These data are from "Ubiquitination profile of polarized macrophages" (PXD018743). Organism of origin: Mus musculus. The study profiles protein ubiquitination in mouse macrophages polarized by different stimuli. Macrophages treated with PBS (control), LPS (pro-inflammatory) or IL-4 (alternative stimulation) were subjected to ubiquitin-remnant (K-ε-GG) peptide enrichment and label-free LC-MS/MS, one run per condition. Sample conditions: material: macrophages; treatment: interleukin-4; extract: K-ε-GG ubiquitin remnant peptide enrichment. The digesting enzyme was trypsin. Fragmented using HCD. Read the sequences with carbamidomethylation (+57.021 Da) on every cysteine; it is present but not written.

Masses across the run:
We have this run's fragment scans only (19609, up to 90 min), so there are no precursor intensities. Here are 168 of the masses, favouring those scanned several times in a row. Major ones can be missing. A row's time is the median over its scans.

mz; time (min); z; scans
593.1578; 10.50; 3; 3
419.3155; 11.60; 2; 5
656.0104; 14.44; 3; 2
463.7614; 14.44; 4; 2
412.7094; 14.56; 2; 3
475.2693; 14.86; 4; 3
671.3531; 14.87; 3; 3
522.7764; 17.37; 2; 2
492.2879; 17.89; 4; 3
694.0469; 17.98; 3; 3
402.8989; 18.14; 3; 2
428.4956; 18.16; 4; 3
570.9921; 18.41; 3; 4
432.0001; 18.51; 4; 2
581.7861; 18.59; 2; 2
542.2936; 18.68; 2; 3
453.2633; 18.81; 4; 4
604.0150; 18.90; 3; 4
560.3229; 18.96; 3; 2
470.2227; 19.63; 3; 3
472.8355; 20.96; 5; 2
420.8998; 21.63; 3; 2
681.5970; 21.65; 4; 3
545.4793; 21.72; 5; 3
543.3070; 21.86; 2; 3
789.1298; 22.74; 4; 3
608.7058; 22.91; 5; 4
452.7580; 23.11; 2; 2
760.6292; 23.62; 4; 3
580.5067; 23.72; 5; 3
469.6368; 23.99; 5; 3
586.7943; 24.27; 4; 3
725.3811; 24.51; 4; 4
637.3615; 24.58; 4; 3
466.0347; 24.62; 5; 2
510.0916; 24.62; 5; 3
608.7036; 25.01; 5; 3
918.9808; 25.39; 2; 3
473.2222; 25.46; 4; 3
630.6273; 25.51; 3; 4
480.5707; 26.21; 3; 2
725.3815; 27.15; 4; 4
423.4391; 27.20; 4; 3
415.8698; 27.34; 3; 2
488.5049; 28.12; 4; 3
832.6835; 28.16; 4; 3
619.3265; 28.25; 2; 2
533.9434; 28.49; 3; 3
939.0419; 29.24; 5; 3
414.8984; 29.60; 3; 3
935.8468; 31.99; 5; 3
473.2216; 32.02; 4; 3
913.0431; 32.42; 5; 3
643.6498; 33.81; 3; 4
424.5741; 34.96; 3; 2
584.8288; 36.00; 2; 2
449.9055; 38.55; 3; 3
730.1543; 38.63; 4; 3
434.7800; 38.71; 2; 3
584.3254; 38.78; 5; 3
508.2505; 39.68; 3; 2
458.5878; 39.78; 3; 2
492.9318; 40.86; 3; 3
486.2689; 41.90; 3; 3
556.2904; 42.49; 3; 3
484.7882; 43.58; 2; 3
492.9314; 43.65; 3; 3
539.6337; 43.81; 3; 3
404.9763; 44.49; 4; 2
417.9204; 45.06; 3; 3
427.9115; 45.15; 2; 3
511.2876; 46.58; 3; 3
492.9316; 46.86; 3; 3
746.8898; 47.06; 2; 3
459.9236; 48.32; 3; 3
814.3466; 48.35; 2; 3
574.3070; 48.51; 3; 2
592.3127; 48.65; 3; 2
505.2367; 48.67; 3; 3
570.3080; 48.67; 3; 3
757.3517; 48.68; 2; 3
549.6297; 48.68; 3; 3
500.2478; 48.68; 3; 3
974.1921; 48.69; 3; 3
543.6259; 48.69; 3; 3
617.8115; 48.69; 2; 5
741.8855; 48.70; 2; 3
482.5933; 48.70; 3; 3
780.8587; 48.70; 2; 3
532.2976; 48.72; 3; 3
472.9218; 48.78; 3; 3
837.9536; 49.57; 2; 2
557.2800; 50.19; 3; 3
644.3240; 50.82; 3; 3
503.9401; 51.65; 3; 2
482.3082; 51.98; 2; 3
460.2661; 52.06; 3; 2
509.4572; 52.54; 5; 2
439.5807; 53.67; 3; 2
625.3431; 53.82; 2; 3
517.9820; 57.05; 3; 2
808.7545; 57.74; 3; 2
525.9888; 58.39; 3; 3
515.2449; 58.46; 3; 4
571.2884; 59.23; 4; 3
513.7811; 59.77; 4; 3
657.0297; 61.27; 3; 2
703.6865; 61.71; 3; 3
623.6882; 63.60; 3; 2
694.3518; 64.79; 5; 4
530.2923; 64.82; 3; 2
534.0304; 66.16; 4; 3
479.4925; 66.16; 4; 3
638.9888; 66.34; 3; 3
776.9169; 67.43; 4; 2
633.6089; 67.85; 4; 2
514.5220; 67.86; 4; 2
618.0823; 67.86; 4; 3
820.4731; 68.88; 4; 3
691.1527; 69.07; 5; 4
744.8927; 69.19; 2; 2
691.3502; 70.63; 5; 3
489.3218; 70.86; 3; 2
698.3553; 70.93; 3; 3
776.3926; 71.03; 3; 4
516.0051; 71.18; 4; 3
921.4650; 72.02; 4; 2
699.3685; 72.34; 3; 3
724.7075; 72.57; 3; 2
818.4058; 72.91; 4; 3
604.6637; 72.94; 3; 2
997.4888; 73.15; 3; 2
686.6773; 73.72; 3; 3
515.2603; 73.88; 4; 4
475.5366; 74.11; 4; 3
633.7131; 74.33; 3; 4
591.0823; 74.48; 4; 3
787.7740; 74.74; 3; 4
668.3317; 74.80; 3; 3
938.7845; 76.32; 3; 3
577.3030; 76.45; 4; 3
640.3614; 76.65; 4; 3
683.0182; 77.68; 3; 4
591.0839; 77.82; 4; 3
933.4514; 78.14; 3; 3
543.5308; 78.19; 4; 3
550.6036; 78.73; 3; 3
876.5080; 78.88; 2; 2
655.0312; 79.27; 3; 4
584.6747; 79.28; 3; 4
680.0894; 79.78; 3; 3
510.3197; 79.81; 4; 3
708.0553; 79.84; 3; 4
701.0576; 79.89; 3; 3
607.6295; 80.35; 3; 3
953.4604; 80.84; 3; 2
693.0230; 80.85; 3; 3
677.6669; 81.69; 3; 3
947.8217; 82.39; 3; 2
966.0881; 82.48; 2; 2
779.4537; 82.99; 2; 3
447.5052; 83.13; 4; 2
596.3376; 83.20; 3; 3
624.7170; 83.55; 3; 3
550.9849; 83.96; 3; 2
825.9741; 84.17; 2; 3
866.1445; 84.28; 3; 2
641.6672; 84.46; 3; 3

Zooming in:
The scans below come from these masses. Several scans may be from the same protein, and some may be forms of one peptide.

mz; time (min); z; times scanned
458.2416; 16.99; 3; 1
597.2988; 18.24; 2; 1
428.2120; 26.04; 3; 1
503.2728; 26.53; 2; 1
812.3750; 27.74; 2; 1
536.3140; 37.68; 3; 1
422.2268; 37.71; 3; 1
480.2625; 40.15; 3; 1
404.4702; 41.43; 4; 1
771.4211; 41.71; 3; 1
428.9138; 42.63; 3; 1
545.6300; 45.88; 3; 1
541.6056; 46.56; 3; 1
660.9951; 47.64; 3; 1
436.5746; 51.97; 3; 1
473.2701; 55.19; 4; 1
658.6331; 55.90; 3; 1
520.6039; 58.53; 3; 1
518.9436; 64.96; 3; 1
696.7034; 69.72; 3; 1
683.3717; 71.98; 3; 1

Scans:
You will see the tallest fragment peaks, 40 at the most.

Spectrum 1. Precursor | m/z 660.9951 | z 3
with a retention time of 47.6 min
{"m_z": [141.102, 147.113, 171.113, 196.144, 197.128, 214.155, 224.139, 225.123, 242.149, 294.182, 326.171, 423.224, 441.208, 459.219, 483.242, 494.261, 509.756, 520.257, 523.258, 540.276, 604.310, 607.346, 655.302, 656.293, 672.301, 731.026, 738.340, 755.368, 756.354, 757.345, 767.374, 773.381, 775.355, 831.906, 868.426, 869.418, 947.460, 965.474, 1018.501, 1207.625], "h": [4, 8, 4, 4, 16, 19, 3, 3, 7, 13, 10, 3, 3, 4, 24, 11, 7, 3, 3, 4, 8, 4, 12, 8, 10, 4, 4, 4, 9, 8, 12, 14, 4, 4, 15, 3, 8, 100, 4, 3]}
Peak annotations: [(147.113, "y1"), (214.155, "a2"), (224.139, "b2-H2O"), (225.123, "b2-NH3"), (242.149, "b2"), (294.182, "y2"), (326.171, "b3-NH3"), (423.224, "y3"), (441.208, "int. DTK[GG]-H2O"), (459.219, "int. DTK[GG]"), (483.242, "y8(2+)"), (494.261, "y4"), (540.276, "b5-H2O"), (604.310, "y9(2+)"), (607.346, "y5"), (655.302, "b6-H2O"), (656.293, "b6-NH3"), (672.301, "int. PTCLAE"), (756.354, "b7-H2O"), (757.345, "b7-NH3"), (767.374, "y6"), (868.426, "y7"), (947.460, "y8-H2O"), (965.474, "y8"), (1207.625, "y9")]
Proposed sequence: QLTSQDTK[GG]PTCLAEFK
Chance of being right: 99%

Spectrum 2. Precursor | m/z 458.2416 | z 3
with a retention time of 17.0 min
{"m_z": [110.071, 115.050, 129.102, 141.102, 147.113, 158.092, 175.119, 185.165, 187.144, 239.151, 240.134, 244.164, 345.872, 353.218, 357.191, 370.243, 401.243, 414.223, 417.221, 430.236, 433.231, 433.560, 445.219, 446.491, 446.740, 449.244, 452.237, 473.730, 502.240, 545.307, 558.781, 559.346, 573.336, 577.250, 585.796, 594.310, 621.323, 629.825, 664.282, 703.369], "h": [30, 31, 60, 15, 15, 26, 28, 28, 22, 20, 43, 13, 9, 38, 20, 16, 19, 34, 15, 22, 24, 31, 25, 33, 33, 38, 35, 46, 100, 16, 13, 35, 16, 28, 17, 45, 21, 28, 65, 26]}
Peak annotations: [(158.092, "y1-NH3"), (175.119, "y1"), (239.151, "b2-H2O"), (240.134, "b2-NH3"), (353.218, "b3-NH3"), (370.243, "b3"), (417.221, "y3"), (452.237, "precursor-H2O(3+)"), (502.240, "y7(2+)"), (558.781, "y8(2+)"), (577.250, "y4"), (664.282, "y5")]
Proposed sequence: QKIPK[GG]SCNQR
Chance of being right: 99%

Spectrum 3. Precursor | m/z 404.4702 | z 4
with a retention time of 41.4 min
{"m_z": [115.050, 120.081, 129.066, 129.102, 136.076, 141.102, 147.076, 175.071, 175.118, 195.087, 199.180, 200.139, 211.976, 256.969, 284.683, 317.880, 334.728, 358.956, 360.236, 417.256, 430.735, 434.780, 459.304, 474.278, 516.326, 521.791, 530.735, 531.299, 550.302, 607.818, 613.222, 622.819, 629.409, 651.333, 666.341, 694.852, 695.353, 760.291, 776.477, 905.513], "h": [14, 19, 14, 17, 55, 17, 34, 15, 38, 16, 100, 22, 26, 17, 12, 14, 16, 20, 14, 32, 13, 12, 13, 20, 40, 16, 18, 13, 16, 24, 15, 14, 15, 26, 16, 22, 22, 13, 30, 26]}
Peak annotations: [(120.081, "imm(F)"), (147.076, "int. SS-CO"), (175.071, "int. SS"), (175.118, "y1"), (195.087, "int. GH"), (199.180, "a2"), (417.256, "y2"), (516.326, "y3"), (521.791, "y7(2+)"), (550.302, "y8(2+)"), (607.818, "y9(2+)"), (629.409, "y4"), (651.333, "y10(2+)"), (694.852, "y11(2+)"), (695.353, "y11(2+) 13C"), (776.477, "y5"), (905.513, "y6")]
Proposed sequence: LISSDGHEFIVK[GG]R
Chance of being right: 99%

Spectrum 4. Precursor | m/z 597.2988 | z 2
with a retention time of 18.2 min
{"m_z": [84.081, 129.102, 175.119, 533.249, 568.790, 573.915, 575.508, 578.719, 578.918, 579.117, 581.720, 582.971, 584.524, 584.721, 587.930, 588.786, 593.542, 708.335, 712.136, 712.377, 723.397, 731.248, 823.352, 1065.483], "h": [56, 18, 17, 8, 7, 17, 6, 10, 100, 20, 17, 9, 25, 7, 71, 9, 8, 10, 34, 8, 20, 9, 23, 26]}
Peak annotations: [(84.081, "imm(K-NH3)"), (175.119, "y1"), (533.249, "y7(2+)"), (588.786, "precursor-NH3(2+)"), (708.335, "y5"), (823.352, "y6"), (1065.483, "y7")]
Proposed sequence: KK[GG]DEEFQR
Chance of being right: 99%

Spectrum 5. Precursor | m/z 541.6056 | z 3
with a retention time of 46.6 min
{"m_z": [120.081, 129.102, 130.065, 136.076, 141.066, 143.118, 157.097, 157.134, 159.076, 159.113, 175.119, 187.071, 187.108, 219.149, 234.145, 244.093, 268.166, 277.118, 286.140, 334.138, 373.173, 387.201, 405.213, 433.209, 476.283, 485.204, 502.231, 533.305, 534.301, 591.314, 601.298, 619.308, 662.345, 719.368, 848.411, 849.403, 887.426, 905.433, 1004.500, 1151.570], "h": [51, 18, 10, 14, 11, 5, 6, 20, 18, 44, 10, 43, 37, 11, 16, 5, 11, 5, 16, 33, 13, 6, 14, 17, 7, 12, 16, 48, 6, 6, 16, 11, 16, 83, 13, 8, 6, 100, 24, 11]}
Peak annotations: [(120.081, "imm(F)"), (129.102, "y1-H2O"), (157.097, "int. VG"), (159.076, "int. GE-CO"), (159.113, "a2"), (187.071, "int. GE"), (187.108, "b2"), (234.145, "y2"), (244.093, "int. GEG"), (268.166, "b3-H2O"), (277.118, "int. EF"), (286.140, "int. VGE"), (334.138, "int. GEF"), (373.173, "int. SVGE"), (387.201, "int. GK[GG]S"), (433.209, "int. VGEF"), (476.283, "y3"), (533.305, "y4"), (591.314, "a6"), (601.298, "b6-H2O"), (619.308, "b6"), (662.345, "y5"), (719.368, "y6"), (848.411, "y7"), (887.426, "y8-H2O"), (905.433, "y8"), (1004.500, "y9"), (1151.570, "y10")]
Proposed sequence: VSVGEFVGEGEGK[GG]SK
Chance of being right: 99%

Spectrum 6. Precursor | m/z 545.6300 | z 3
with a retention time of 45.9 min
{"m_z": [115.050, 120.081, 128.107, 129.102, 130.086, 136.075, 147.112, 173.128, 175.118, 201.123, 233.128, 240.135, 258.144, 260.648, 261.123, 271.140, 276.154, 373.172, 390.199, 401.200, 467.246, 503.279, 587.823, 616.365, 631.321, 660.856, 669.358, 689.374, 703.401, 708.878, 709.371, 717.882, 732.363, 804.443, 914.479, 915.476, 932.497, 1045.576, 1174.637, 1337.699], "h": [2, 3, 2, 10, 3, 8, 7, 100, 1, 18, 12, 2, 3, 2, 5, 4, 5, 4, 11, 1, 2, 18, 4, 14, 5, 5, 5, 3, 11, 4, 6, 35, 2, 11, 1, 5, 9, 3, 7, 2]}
Peak annotations: [(129.102, "y1-H2O"), (130.086, "y1-NH3"), (136.075, "imm(Y)"), (147.112, "y1"), (173.128, "a2"), (201.123, "b2"), (233.128, "int. PY-CO"), (258.144, "y2-H2O"), (261.123, "int. PY"), (276.154, "y2"), (373.172, "y3-NH3"), (390.199, "y3"), (503.279, "y4"), (587.823, "y9(2+)"), (616.365, "y5"), (631.321, "int. PYK[GG]Q"), (669.358, "y10(2+)"), (703.401, "y6"), (708.878, "y11-H2O(2+)"), (709.371, "y11-NH3(2+)"), (717.882, "y11(2+)"), (732.363, "int. PYK[GG]QT"), (804.443, "y7"), (914.479, "b7-H2O"), (915.476, "y8-NH3"), (1174.637, "y9"), (1337.699, "y10")]
Proposed sequence: SLPYK[GG]QTSLLNEK
Chance of being right: 99%

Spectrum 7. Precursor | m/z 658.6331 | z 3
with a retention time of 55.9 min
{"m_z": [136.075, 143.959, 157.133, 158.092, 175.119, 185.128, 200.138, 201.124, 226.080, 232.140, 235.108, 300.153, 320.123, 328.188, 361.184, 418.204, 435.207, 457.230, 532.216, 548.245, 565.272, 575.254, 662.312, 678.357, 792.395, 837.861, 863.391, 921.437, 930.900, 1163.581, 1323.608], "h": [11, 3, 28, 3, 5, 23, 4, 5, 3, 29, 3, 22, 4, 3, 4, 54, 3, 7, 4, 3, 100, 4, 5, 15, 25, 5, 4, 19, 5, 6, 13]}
Peak annotations: [(157.133, "a2"), (158.092, "y1-NH3"), (175.119, "y1"), (185.128, "b2"), (232.140, "y2"), (300.153, "b3"), (320.123, "int. DFG"), (361.184, "y3"), (418.204, "y4"), (532.216, "int. CK[GG]E"), (548.245, "y5-NH3"), (565.272, "y5"), (662.312, "y10(2+)"), (678.357, "y6"), (792.395, "y7"), (837.861, "y13(2+)"), (921.437, "y8"), (930.900, "y15(2+)"), (1163.581, "y9"), (1323.608, "y10")]
Proposed sequence: IADFGM[Oxidation]CK[GG]ENIFGEGR
Chance of being right: 99%

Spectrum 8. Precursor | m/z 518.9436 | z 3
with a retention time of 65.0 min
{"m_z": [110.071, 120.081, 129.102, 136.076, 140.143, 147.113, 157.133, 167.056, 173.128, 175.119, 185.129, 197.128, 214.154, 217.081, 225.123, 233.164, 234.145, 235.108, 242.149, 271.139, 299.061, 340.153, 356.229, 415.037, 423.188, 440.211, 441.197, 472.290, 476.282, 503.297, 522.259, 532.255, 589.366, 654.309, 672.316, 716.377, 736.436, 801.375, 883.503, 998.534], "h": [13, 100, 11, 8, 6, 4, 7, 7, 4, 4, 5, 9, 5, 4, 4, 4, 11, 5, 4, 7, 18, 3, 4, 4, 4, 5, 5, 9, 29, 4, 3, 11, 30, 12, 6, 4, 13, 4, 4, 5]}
Peak annotations: [(120.081, "imm(F)"), (129.102, "y1-H2O"), (147.113, "y1"), (214.154, "a2"), (217.081, "int. DT"), (225.123, "b2-NH3"), (234.145, "y2"), (242.149, "b2"), (340.153, "b3-NH3"), (356.229, "int. LK[GG]"), (440.211, "b4-H2O"), (441.197, "b4-NH3"), (476.282, "y3"), (503.297, "int. FLK[GG]"), (589.366, "y4"), (654.309, "b6-H2O"), (672.316, "b6"), (736.436, "y5"), (801.375, "b7-H2O"), (883.503, "y6"), (998.534, "y7")]
Proposed sequence: QLDTVDFFLK[GG]SK
Chance of being right: 99%

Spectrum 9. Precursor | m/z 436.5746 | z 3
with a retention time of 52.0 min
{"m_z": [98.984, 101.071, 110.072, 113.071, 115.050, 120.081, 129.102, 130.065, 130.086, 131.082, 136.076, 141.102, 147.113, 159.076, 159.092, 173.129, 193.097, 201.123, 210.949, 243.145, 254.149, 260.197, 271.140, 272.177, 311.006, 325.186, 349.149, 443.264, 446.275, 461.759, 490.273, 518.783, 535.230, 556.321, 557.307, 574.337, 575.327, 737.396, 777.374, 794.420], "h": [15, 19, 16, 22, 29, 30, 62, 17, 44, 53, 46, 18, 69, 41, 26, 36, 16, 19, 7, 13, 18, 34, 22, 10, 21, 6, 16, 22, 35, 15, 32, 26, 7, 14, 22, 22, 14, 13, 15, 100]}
Peak annotations: [(101.071, "imm(Q)"), (129.102, "y1-H2O"), (130.086, "y1-NH3"), (131.082, "a2"), (136.076, "imm(Y)"), (147.113, "y1"), (159.076, "b2"), (159.092, "imm(W)"), (173.129, "int. SL-CO"), (201.123, "int. SL"), (254.149, "b3-H2O"), (260.197, "y2"), (349.149, "int. GYQ"), (443.264, "int. SLK[GG]"), (446.275, "y3"), (518.783, "y7(2+)"), (535.230, "int. GYQW"), (556.321, "y4-H2O"), (557.307, "y4-NH3"), (574.337, "y4"), (575.327, "y8(2+)"), (737.396, "y5"), (794.420, "y6")]
Proposed sequence: ASLK[GG]GYQWLK
Chance of being right: 99%

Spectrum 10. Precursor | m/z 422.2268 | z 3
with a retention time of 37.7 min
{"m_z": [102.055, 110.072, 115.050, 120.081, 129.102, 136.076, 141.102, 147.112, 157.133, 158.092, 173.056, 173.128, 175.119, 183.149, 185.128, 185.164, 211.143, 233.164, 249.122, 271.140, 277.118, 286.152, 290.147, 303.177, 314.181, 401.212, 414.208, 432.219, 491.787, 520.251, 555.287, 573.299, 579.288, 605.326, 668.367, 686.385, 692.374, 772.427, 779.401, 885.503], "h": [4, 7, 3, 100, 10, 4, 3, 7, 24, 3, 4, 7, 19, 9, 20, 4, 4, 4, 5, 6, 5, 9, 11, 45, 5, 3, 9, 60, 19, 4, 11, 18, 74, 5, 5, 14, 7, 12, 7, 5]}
Peak annotations: [(102.055, "imm(E)"), (120.081, "imm(F)"), (158.092, "y1-NH3"), (175.119, "y1"), (249.122, "int. FE-CO"), (277.118, "int. FE"), (286.152, "y2-NH3"), (290.147, "y4(2+)"), (303.177, "y2"), (314.181, "b2"), (414.208, "y3-H2O"), (432.219, "y3"), (555.287, "b5-H2O"), (573.299, "b5"), (579.288, "y4"), (668.367, "b6-H2O"), (686.385, "b6"), (692.374, "y5"), (779.401, "y6")]
Proposed sequence: AK[GG]TASLFEQR
Chance of being right: 99%

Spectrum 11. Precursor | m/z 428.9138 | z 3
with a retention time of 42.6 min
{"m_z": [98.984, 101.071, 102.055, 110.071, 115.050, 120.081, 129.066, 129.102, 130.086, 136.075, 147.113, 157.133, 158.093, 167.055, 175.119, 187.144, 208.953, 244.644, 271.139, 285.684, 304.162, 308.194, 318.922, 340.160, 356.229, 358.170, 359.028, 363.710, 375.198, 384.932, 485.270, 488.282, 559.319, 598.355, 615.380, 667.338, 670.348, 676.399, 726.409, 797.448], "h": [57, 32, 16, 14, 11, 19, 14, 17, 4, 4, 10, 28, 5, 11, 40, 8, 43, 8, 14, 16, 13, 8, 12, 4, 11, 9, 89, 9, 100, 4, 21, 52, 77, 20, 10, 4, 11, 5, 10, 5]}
Peak annotations: [(101.071, "imm(Q)"), (102.055, "imm(E)"), (158.093, "y1-NH3"), (175.119, "y1"), (244.644, "y4(2+)"), (304.162, "y2"), (356.229, "b2"), (358.170, "y3-NH3"), (363.710, "b5(2+)"), (375.198, "y3"), (485.270, "b3"), (488.282, "y4"), (559.319, "y5"), (598.355, "b4"), (670.348, "y6-NH3"), (726.409, "b5"), (797.448, "b6")]
Proposed sequence: LK[GG]ELQAIAER
Chance of being right: 99%

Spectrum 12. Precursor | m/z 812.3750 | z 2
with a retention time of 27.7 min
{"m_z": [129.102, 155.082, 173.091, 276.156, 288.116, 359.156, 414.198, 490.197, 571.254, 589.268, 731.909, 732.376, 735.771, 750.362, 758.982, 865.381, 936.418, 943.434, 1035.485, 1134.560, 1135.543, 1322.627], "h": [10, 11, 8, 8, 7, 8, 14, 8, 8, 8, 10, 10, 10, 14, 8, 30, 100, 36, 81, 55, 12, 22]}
Peak annotations: [(129.102, "y1-H2O"), (155.082, "b2-H2O"), (173.091, "b2"), (359.156, "b4"), (490.197, "b5"), (571.254, "b6-H2O"), (589.268, "b6"), (750.362, "y5"), (865.381, "y6"), (936.418, "y7"), (1035.485, "y8"), (1134.560, "y9"), (1322.627, "y11")]
Proposed sequence: ATEGMVVADK[GG]NCSK
Chance of being right: 99%

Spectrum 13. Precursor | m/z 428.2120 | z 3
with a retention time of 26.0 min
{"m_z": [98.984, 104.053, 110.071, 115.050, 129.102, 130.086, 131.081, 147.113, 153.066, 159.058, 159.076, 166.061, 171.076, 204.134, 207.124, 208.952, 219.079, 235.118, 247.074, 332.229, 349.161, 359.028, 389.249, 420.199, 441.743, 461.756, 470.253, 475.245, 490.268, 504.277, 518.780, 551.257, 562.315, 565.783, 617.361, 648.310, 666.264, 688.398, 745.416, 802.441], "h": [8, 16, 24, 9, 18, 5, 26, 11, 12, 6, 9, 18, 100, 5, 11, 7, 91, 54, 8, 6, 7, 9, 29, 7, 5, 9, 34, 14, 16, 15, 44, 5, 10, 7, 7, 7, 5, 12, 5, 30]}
Peak annotations: [(104.053, "imm(M)"), (110.071, "imm(H)"), (129.102, "y1-H2O"), (130.086, "y1-NH3"), (147.113, "y1"), (207.124, "int. PH-CO"), (219.079, "a2"), (235.118, "int. PH"), (247.074, "b2"), (349.161, "int. PHN"), (389.249, "y2"), (420.199, "int. PHNA"), (470.253, "y7(2+)"), (504.277, "y3"), (518.780, "y8(2+)"), (617.361, "y4"), (648.310, "int. PHNALD"), (666.264, "b6"), (688.398, "y5"), (802.441, "y6")]
Proposed sequence: DMPHNALDK[GG]K
Chance of being right: 99%

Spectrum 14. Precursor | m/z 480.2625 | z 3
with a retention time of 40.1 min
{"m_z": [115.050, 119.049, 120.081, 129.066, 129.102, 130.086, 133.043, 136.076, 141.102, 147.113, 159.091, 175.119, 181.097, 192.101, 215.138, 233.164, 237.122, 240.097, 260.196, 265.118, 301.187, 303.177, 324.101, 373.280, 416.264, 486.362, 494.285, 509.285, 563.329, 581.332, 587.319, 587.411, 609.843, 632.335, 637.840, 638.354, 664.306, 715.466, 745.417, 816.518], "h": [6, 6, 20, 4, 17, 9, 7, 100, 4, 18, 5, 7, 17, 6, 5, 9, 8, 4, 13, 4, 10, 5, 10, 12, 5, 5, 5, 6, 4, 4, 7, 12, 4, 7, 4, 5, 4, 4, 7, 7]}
Peak annotations: [(129.102, "y1-H2O"), (130.086, "y1-NH3"), (133.043, "imm(C(cam))"), (136.076, "imm(Y)"), (147.113, "y1"), (215.138, "int. TI"), (260.196, "y2"), (324.101, "b2"), (373.280, "y3"), (486.362, "y4"), (587.411, "y5"), (638.354, "y10(2+)"), (715.466, "y6"), (816.518, "y7")]
Proposed sequence: YCGK[GG]TQTILLK
Chance of being right: 99%

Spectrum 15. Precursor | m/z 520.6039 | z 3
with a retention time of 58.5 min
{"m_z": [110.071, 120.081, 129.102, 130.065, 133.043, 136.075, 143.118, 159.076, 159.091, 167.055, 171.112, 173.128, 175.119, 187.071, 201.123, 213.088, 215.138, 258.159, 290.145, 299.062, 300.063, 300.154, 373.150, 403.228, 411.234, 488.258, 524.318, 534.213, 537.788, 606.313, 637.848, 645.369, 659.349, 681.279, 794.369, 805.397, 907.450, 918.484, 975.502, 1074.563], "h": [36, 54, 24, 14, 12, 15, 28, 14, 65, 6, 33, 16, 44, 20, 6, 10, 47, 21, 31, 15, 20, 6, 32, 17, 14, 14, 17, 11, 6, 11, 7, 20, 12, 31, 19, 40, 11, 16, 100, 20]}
Peak annotations: [(133.043, "imm(C(cam))"), (143.118, "a2"), (159.076, "int. GE-CO"), (159.091, "imm(W)"), (171.112, "b2"), (175.119, "y1"), (187.071, "int. GE"), (290.145, "y2"), (300.154, "b3"), (373.150, "int. GEW"), (403.228, "y3"), (488.258, "y7(2+)"), (537.788, "y8(2+)"), (645.369, "y4"), (805.397, "y5"), (918.484, "y6"), (975.502, "y7"), (1074.563, "y8")]
Proposed sequence: LGEWVGLCK[GG]IDR
Chance of being right: 99%

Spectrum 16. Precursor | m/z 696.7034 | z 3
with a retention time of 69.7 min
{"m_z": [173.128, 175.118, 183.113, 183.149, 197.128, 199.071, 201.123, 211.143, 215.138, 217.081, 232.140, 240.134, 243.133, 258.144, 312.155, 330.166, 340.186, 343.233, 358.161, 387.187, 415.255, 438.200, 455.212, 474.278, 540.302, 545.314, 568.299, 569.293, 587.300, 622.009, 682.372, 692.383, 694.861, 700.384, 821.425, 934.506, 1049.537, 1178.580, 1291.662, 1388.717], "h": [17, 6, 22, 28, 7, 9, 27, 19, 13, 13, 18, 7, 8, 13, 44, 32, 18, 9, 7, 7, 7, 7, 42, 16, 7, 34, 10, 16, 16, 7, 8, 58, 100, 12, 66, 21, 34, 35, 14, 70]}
Peak annotations: [(173.128, "a2"), (175.118, "y1"), (183.113, "b2-H2O"), (183.149, "int. IP-CO"), (199.071, "int. SE-H2O"), (201.123, "b2"), (211.143, "int. IP"), (215.138, "int. EI-CO"), (217.081, "int. SE"), (232.140, "y2"), (240.134, "int. ISG-H2O"), (243.133, "int. EI"), (258.144, "int. ISG"), (312.155, "b3-H2O"), (330.166, "b3"), (340.186, "int. PLE"), (358.161, "int. LED"), (387.187, "int. EISG"), (455.212, "int. PLED"), (474.278, "y3"), (545.314, "y4"), (568.299, "int. PLEDI"), (569.293, "b6-H2O"), (587.300, "b6"), (682.372, "b7-H2O"), (692.383, "y5"), (694.861, "y11(2+)"), (700.384, "b7"), (821.425, "y6"), (934.506, "y7"), (1049.537, "y8"), (1178.580, "y9"), (1291.662, "y10"), (1388.717, "y11")]
Proposed sequence: LSEISGIPLEDIEFAK[GG]GR
Chance of being right: 99%

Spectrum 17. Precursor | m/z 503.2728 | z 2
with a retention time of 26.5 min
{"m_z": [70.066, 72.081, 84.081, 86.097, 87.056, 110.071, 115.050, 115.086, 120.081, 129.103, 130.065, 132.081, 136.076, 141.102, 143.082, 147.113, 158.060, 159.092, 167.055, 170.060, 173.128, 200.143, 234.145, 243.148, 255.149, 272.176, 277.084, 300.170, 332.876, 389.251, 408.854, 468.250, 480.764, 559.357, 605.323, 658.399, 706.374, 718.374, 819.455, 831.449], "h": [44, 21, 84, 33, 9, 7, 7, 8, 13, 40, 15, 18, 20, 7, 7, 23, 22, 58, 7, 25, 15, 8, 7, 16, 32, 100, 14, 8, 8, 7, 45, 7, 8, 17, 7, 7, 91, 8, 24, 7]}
Peak annotations: [(84.081, "imm(K-NH3)"), (86.097, "imm(L/I)"), (129.103, "y1-H2O"), (147.113, "y1"), (159.092, "imm(W)"), (234.145, "y2"), (272.176, "a2"), (300.170, "b2"), (605.323, "y4"), (706.374, "y5"), (819.455, "y6")]
Proposed sequence: WITK[GG]ESK
Chance of being right: 85%

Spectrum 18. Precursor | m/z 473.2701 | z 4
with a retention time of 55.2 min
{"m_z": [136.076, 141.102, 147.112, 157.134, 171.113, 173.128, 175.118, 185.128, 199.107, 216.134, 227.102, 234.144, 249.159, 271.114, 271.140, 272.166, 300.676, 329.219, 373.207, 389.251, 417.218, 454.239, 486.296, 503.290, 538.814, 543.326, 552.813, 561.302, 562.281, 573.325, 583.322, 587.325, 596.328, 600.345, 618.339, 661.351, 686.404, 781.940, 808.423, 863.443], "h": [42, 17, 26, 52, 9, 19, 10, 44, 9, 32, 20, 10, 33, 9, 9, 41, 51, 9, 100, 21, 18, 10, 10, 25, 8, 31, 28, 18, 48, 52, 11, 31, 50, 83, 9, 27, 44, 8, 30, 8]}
Peak annotations: [(147.112, "y1"), (199.107, "b2-NH3"), (216.134, "b2"), (300.676, "y4(2+)"), (329.219, "b3"), (389.251, "y2"), (454.239, "int. PNK[GG]"), (503.290, "y3"), (552.813, "b9(2+)"), (583.322, "y4-NH3"), (587.325, "b10-H2O(2+)"), (596.328, "b10(2+)"), (600.345, "y4")]
Proposed sequence: SKLDFLRPFSVPNK[GG]K
Chance of being right: 98%

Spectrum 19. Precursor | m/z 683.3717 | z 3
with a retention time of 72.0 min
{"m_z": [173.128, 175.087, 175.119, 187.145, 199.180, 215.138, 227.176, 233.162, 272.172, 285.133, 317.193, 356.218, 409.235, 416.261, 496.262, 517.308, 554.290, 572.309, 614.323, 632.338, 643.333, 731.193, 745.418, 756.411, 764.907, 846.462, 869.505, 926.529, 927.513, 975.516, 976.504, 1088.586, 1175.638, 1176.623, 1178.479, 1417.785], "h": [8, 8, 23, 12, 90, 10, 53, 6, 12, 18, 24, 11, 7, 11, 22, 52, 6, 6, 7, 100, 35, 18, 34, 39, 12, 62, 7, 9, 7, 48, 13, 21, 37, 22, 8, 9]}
Peak annotations: [(175.119, "y1"), (187.145, "int. TL-CO"), (199.180, "a2"), (215.138, "int. TL"), (227.176, "b2"), (317.193, "y3"), (356.218, "b3"), (416.261, "y4"), (517.308, "y5"), (614.323, "b5-NH3"), (632.338, "y6"), (643.333, "b10-H2O(2+)"), (745.418, "y7"), (764.907, "y13-NH3(2+)"), (846.462, "y8"), (975.516, "y9"), (1088.586, "y10"), (1175.638, "y11")]
Proposed sequence: LLEFQK[GG]SLETLDTVAAR
Chance of being right: 99%

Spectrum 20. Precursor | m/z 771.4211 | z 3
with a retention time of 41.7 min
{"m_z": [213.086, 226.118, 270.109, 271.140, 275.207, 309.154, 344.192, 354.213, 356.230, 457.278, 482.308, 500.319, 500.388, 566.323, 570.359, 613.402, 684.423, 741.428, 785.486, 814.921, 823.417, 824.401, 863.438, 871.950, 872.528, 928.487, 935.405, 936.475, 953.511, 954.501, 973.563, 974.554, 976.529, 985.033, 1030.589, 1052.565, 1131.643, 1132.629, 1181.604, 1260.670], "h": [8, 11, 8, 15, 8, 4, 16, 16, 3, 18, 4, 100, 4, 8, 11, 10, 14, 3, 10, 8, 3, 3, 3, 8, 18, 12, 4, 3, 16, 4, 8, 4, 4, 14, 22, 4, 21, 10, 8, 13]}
Peak annotations: [(213.086, "int. PD"), (226.118, "int. PQ"), (270.109, "int. GPD"), (275.207, "y2"), (344.192, "b2"), (354.213, "int. PQK"), (356.230, "int. K[GG]L"), (457.278, "b3"), (482.308, "y4-H2O"), (500.319, "y4"), (566.323, "y11(2+)"), (570.359, "b4"), (613.402, "y5"), (741.428, "b6"), (785.486, "y7"), (814.921, "b15(2+)"), (863.438, "y17-NH3(2+)"), (871.950, "y17(2+)"), (872.528, "y8"), (928.487, "y18(2+)"), (936.475, "b8-NH3"), (953.511, "b8"), (973.563, "y9"), (976.529, "y19-NH3(2+)"), (985.033, "y19(2+)"), (1030.589, "y10"), (1052.565, "b9"), (1131.643, "y11"), (1181.604, "b10"), (1260.670, "y12")]
Proposed sequence: TK[GG]LLNGPDVETGTSTAIPQKK
Chance of being right: 99%

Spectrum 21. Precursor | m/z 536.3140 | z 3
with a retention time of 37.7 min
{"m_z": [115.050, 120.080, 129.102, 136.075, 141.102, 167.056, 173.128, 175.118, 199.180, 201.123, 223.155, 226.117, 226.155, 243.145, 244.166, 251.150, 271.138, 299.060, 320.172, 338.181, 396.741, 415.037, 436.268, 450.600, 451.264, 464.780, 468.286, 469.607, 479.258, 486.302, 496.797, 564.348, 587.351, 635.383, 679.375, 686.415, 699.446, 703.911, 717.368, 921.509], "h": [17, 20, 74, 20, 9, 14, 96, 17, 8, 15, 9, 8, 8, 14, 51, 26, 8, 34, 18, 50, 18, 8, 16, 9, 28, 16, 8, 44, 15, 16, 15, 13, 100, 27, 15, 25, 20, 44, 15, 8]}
Peak annotations: [(129.102, "y1-H2O"), (173.128, "a2"), (201.123, "b2"), (223.155, "int. LH-CO"), (226.155, "y2-H2O"), (243.145, "int. NK"), (244.166, "y2"), (251.150, "int. LH"), (320.172, "b3-H2O"), (338.181, "b3"), (451.264, "b4"), (464.780, "y7(2+)"), (469.607, "y11(3+)"), (479.258, "int. HLID"), (486.302, "y4"), (564.348, "b5"), (587.351, "y5"), (635.383, "y10(2+)"), (679.375, "b6"), (686.415, "y6"), (703.911, "y11(2+)"), (921.509, "b7")]
Proposed sequence: SLHLIDK[GG]VTNKPK
Chance of being right: 99%

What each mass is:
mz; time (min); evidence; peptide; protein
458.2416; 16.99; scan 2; QKIPK[GG]SCNQR; Predicted gene, 58608 (A0A9L6KDY4)
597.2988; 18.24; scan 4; KK[GG]DEEFQR; Tmem165
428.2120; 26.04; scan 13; DMPHNALDK[GG]K; Ptk2b
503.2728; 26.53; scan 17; WITK[GG]ESK; Prkcd
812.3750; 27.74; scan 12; ATEGMVVADK[GG]NCSK; Psmb7
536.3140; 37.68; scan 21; SLHLIDK[GG]VTNKPK; Predicted gene, 58608 (A0A9L6KDY4)
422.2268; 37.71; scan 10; AK[GG]TASLFEQR; Myof
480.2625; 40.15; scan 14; YCGK[GG]TQTILLK; Myof
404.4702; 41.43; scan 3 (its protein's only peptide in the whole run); LISSDGHEFIVK[GG]R; Eloc (rests on one peptide)
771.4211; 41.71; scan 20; TK[GG]LLNGPDVETGTSTAIPQKK; Tmem165
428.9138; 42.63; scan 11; LK[GG]ELQAIAER; Kcnab2
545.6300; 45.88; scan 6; SLPYK[GG]QTSLLNEK; Myof
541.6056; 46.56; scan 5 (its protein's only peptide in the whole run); VSVGEFVGEGEGK[GG]SK; Stau1 (rests on one peptide)
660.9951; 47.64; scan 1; QLTSQDTK[GG]PTCLAEFK; Ptk2b
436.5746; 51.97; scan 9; ASLK[GG]GYQWLK; Kcnab2
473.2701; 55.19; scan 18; SKLDFLRPFSVPNK[GG]K; Psmb7
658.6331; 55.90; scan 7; IADFGM[Oxidation]CK[GG]ENIFGEGR; Prkcd
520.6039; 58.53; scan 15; LGEWVGLCK[GG]IDR; Rps12
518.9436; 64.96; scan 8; QLDTVDFFLK[GG]SK; Spg11
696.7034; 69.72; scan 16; LSEISGIPLEDIEFAK[GG]GR; Usp47
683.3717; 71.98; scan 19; LLEFQK[GG]SLETLDTVAAR; Spg11

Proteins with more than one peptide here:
- Scans 1 and 13: 2 peptides of Protein-tyrosine kinase 2-beta (Ptk2b, Q9QVP9). These scans cover residues 189-198 and 288-303 of its 1009 residues.
- Scans 2 and 21: 2 peptides of Predicted gene, 58608 (Gm58608, A0A9L6KDY4). These scans cover residues 55-77 of its 97 residues.
- Scans 4 and 20: 2 peptides of Putative divalent cation/proton antiporter TMEM165 (Tmem165, P52875). These scans cover residues 199-227 of its 323 residues.
- Scans 6, 10 and 14: 3 peptides of Myoferlin (Myof, Q69ZN7). These scans cover residues 98-110, 796-806 and 1922-1931 of its 2048 residues.
- Scans 7 and 17: 2 peptides of Protein kinase C delta type (Prkcd, P28867). These scans cover residues 487-502 and 568-574 of its 674 residues.
- Scans 8 and 19: 2 peptides of Spatacsin (Spg11, Q3UHA3). These scans cover residues 534-545 and 1558-1574 of its 2430 residues.
- Scans 9 and 11: 2 peptides of Voltage-gated potassium channel subunit beta-2 (Kcnab2, P62482). These scans cover residues 265-274 and 289-298 of its 367 residues.
- Scans 12 and 18: 2 peptides of Proteasome subunit beta type-7 (Psmb7, P70195). These scans cover residues 63-76 and 224-238 of its 277 residues.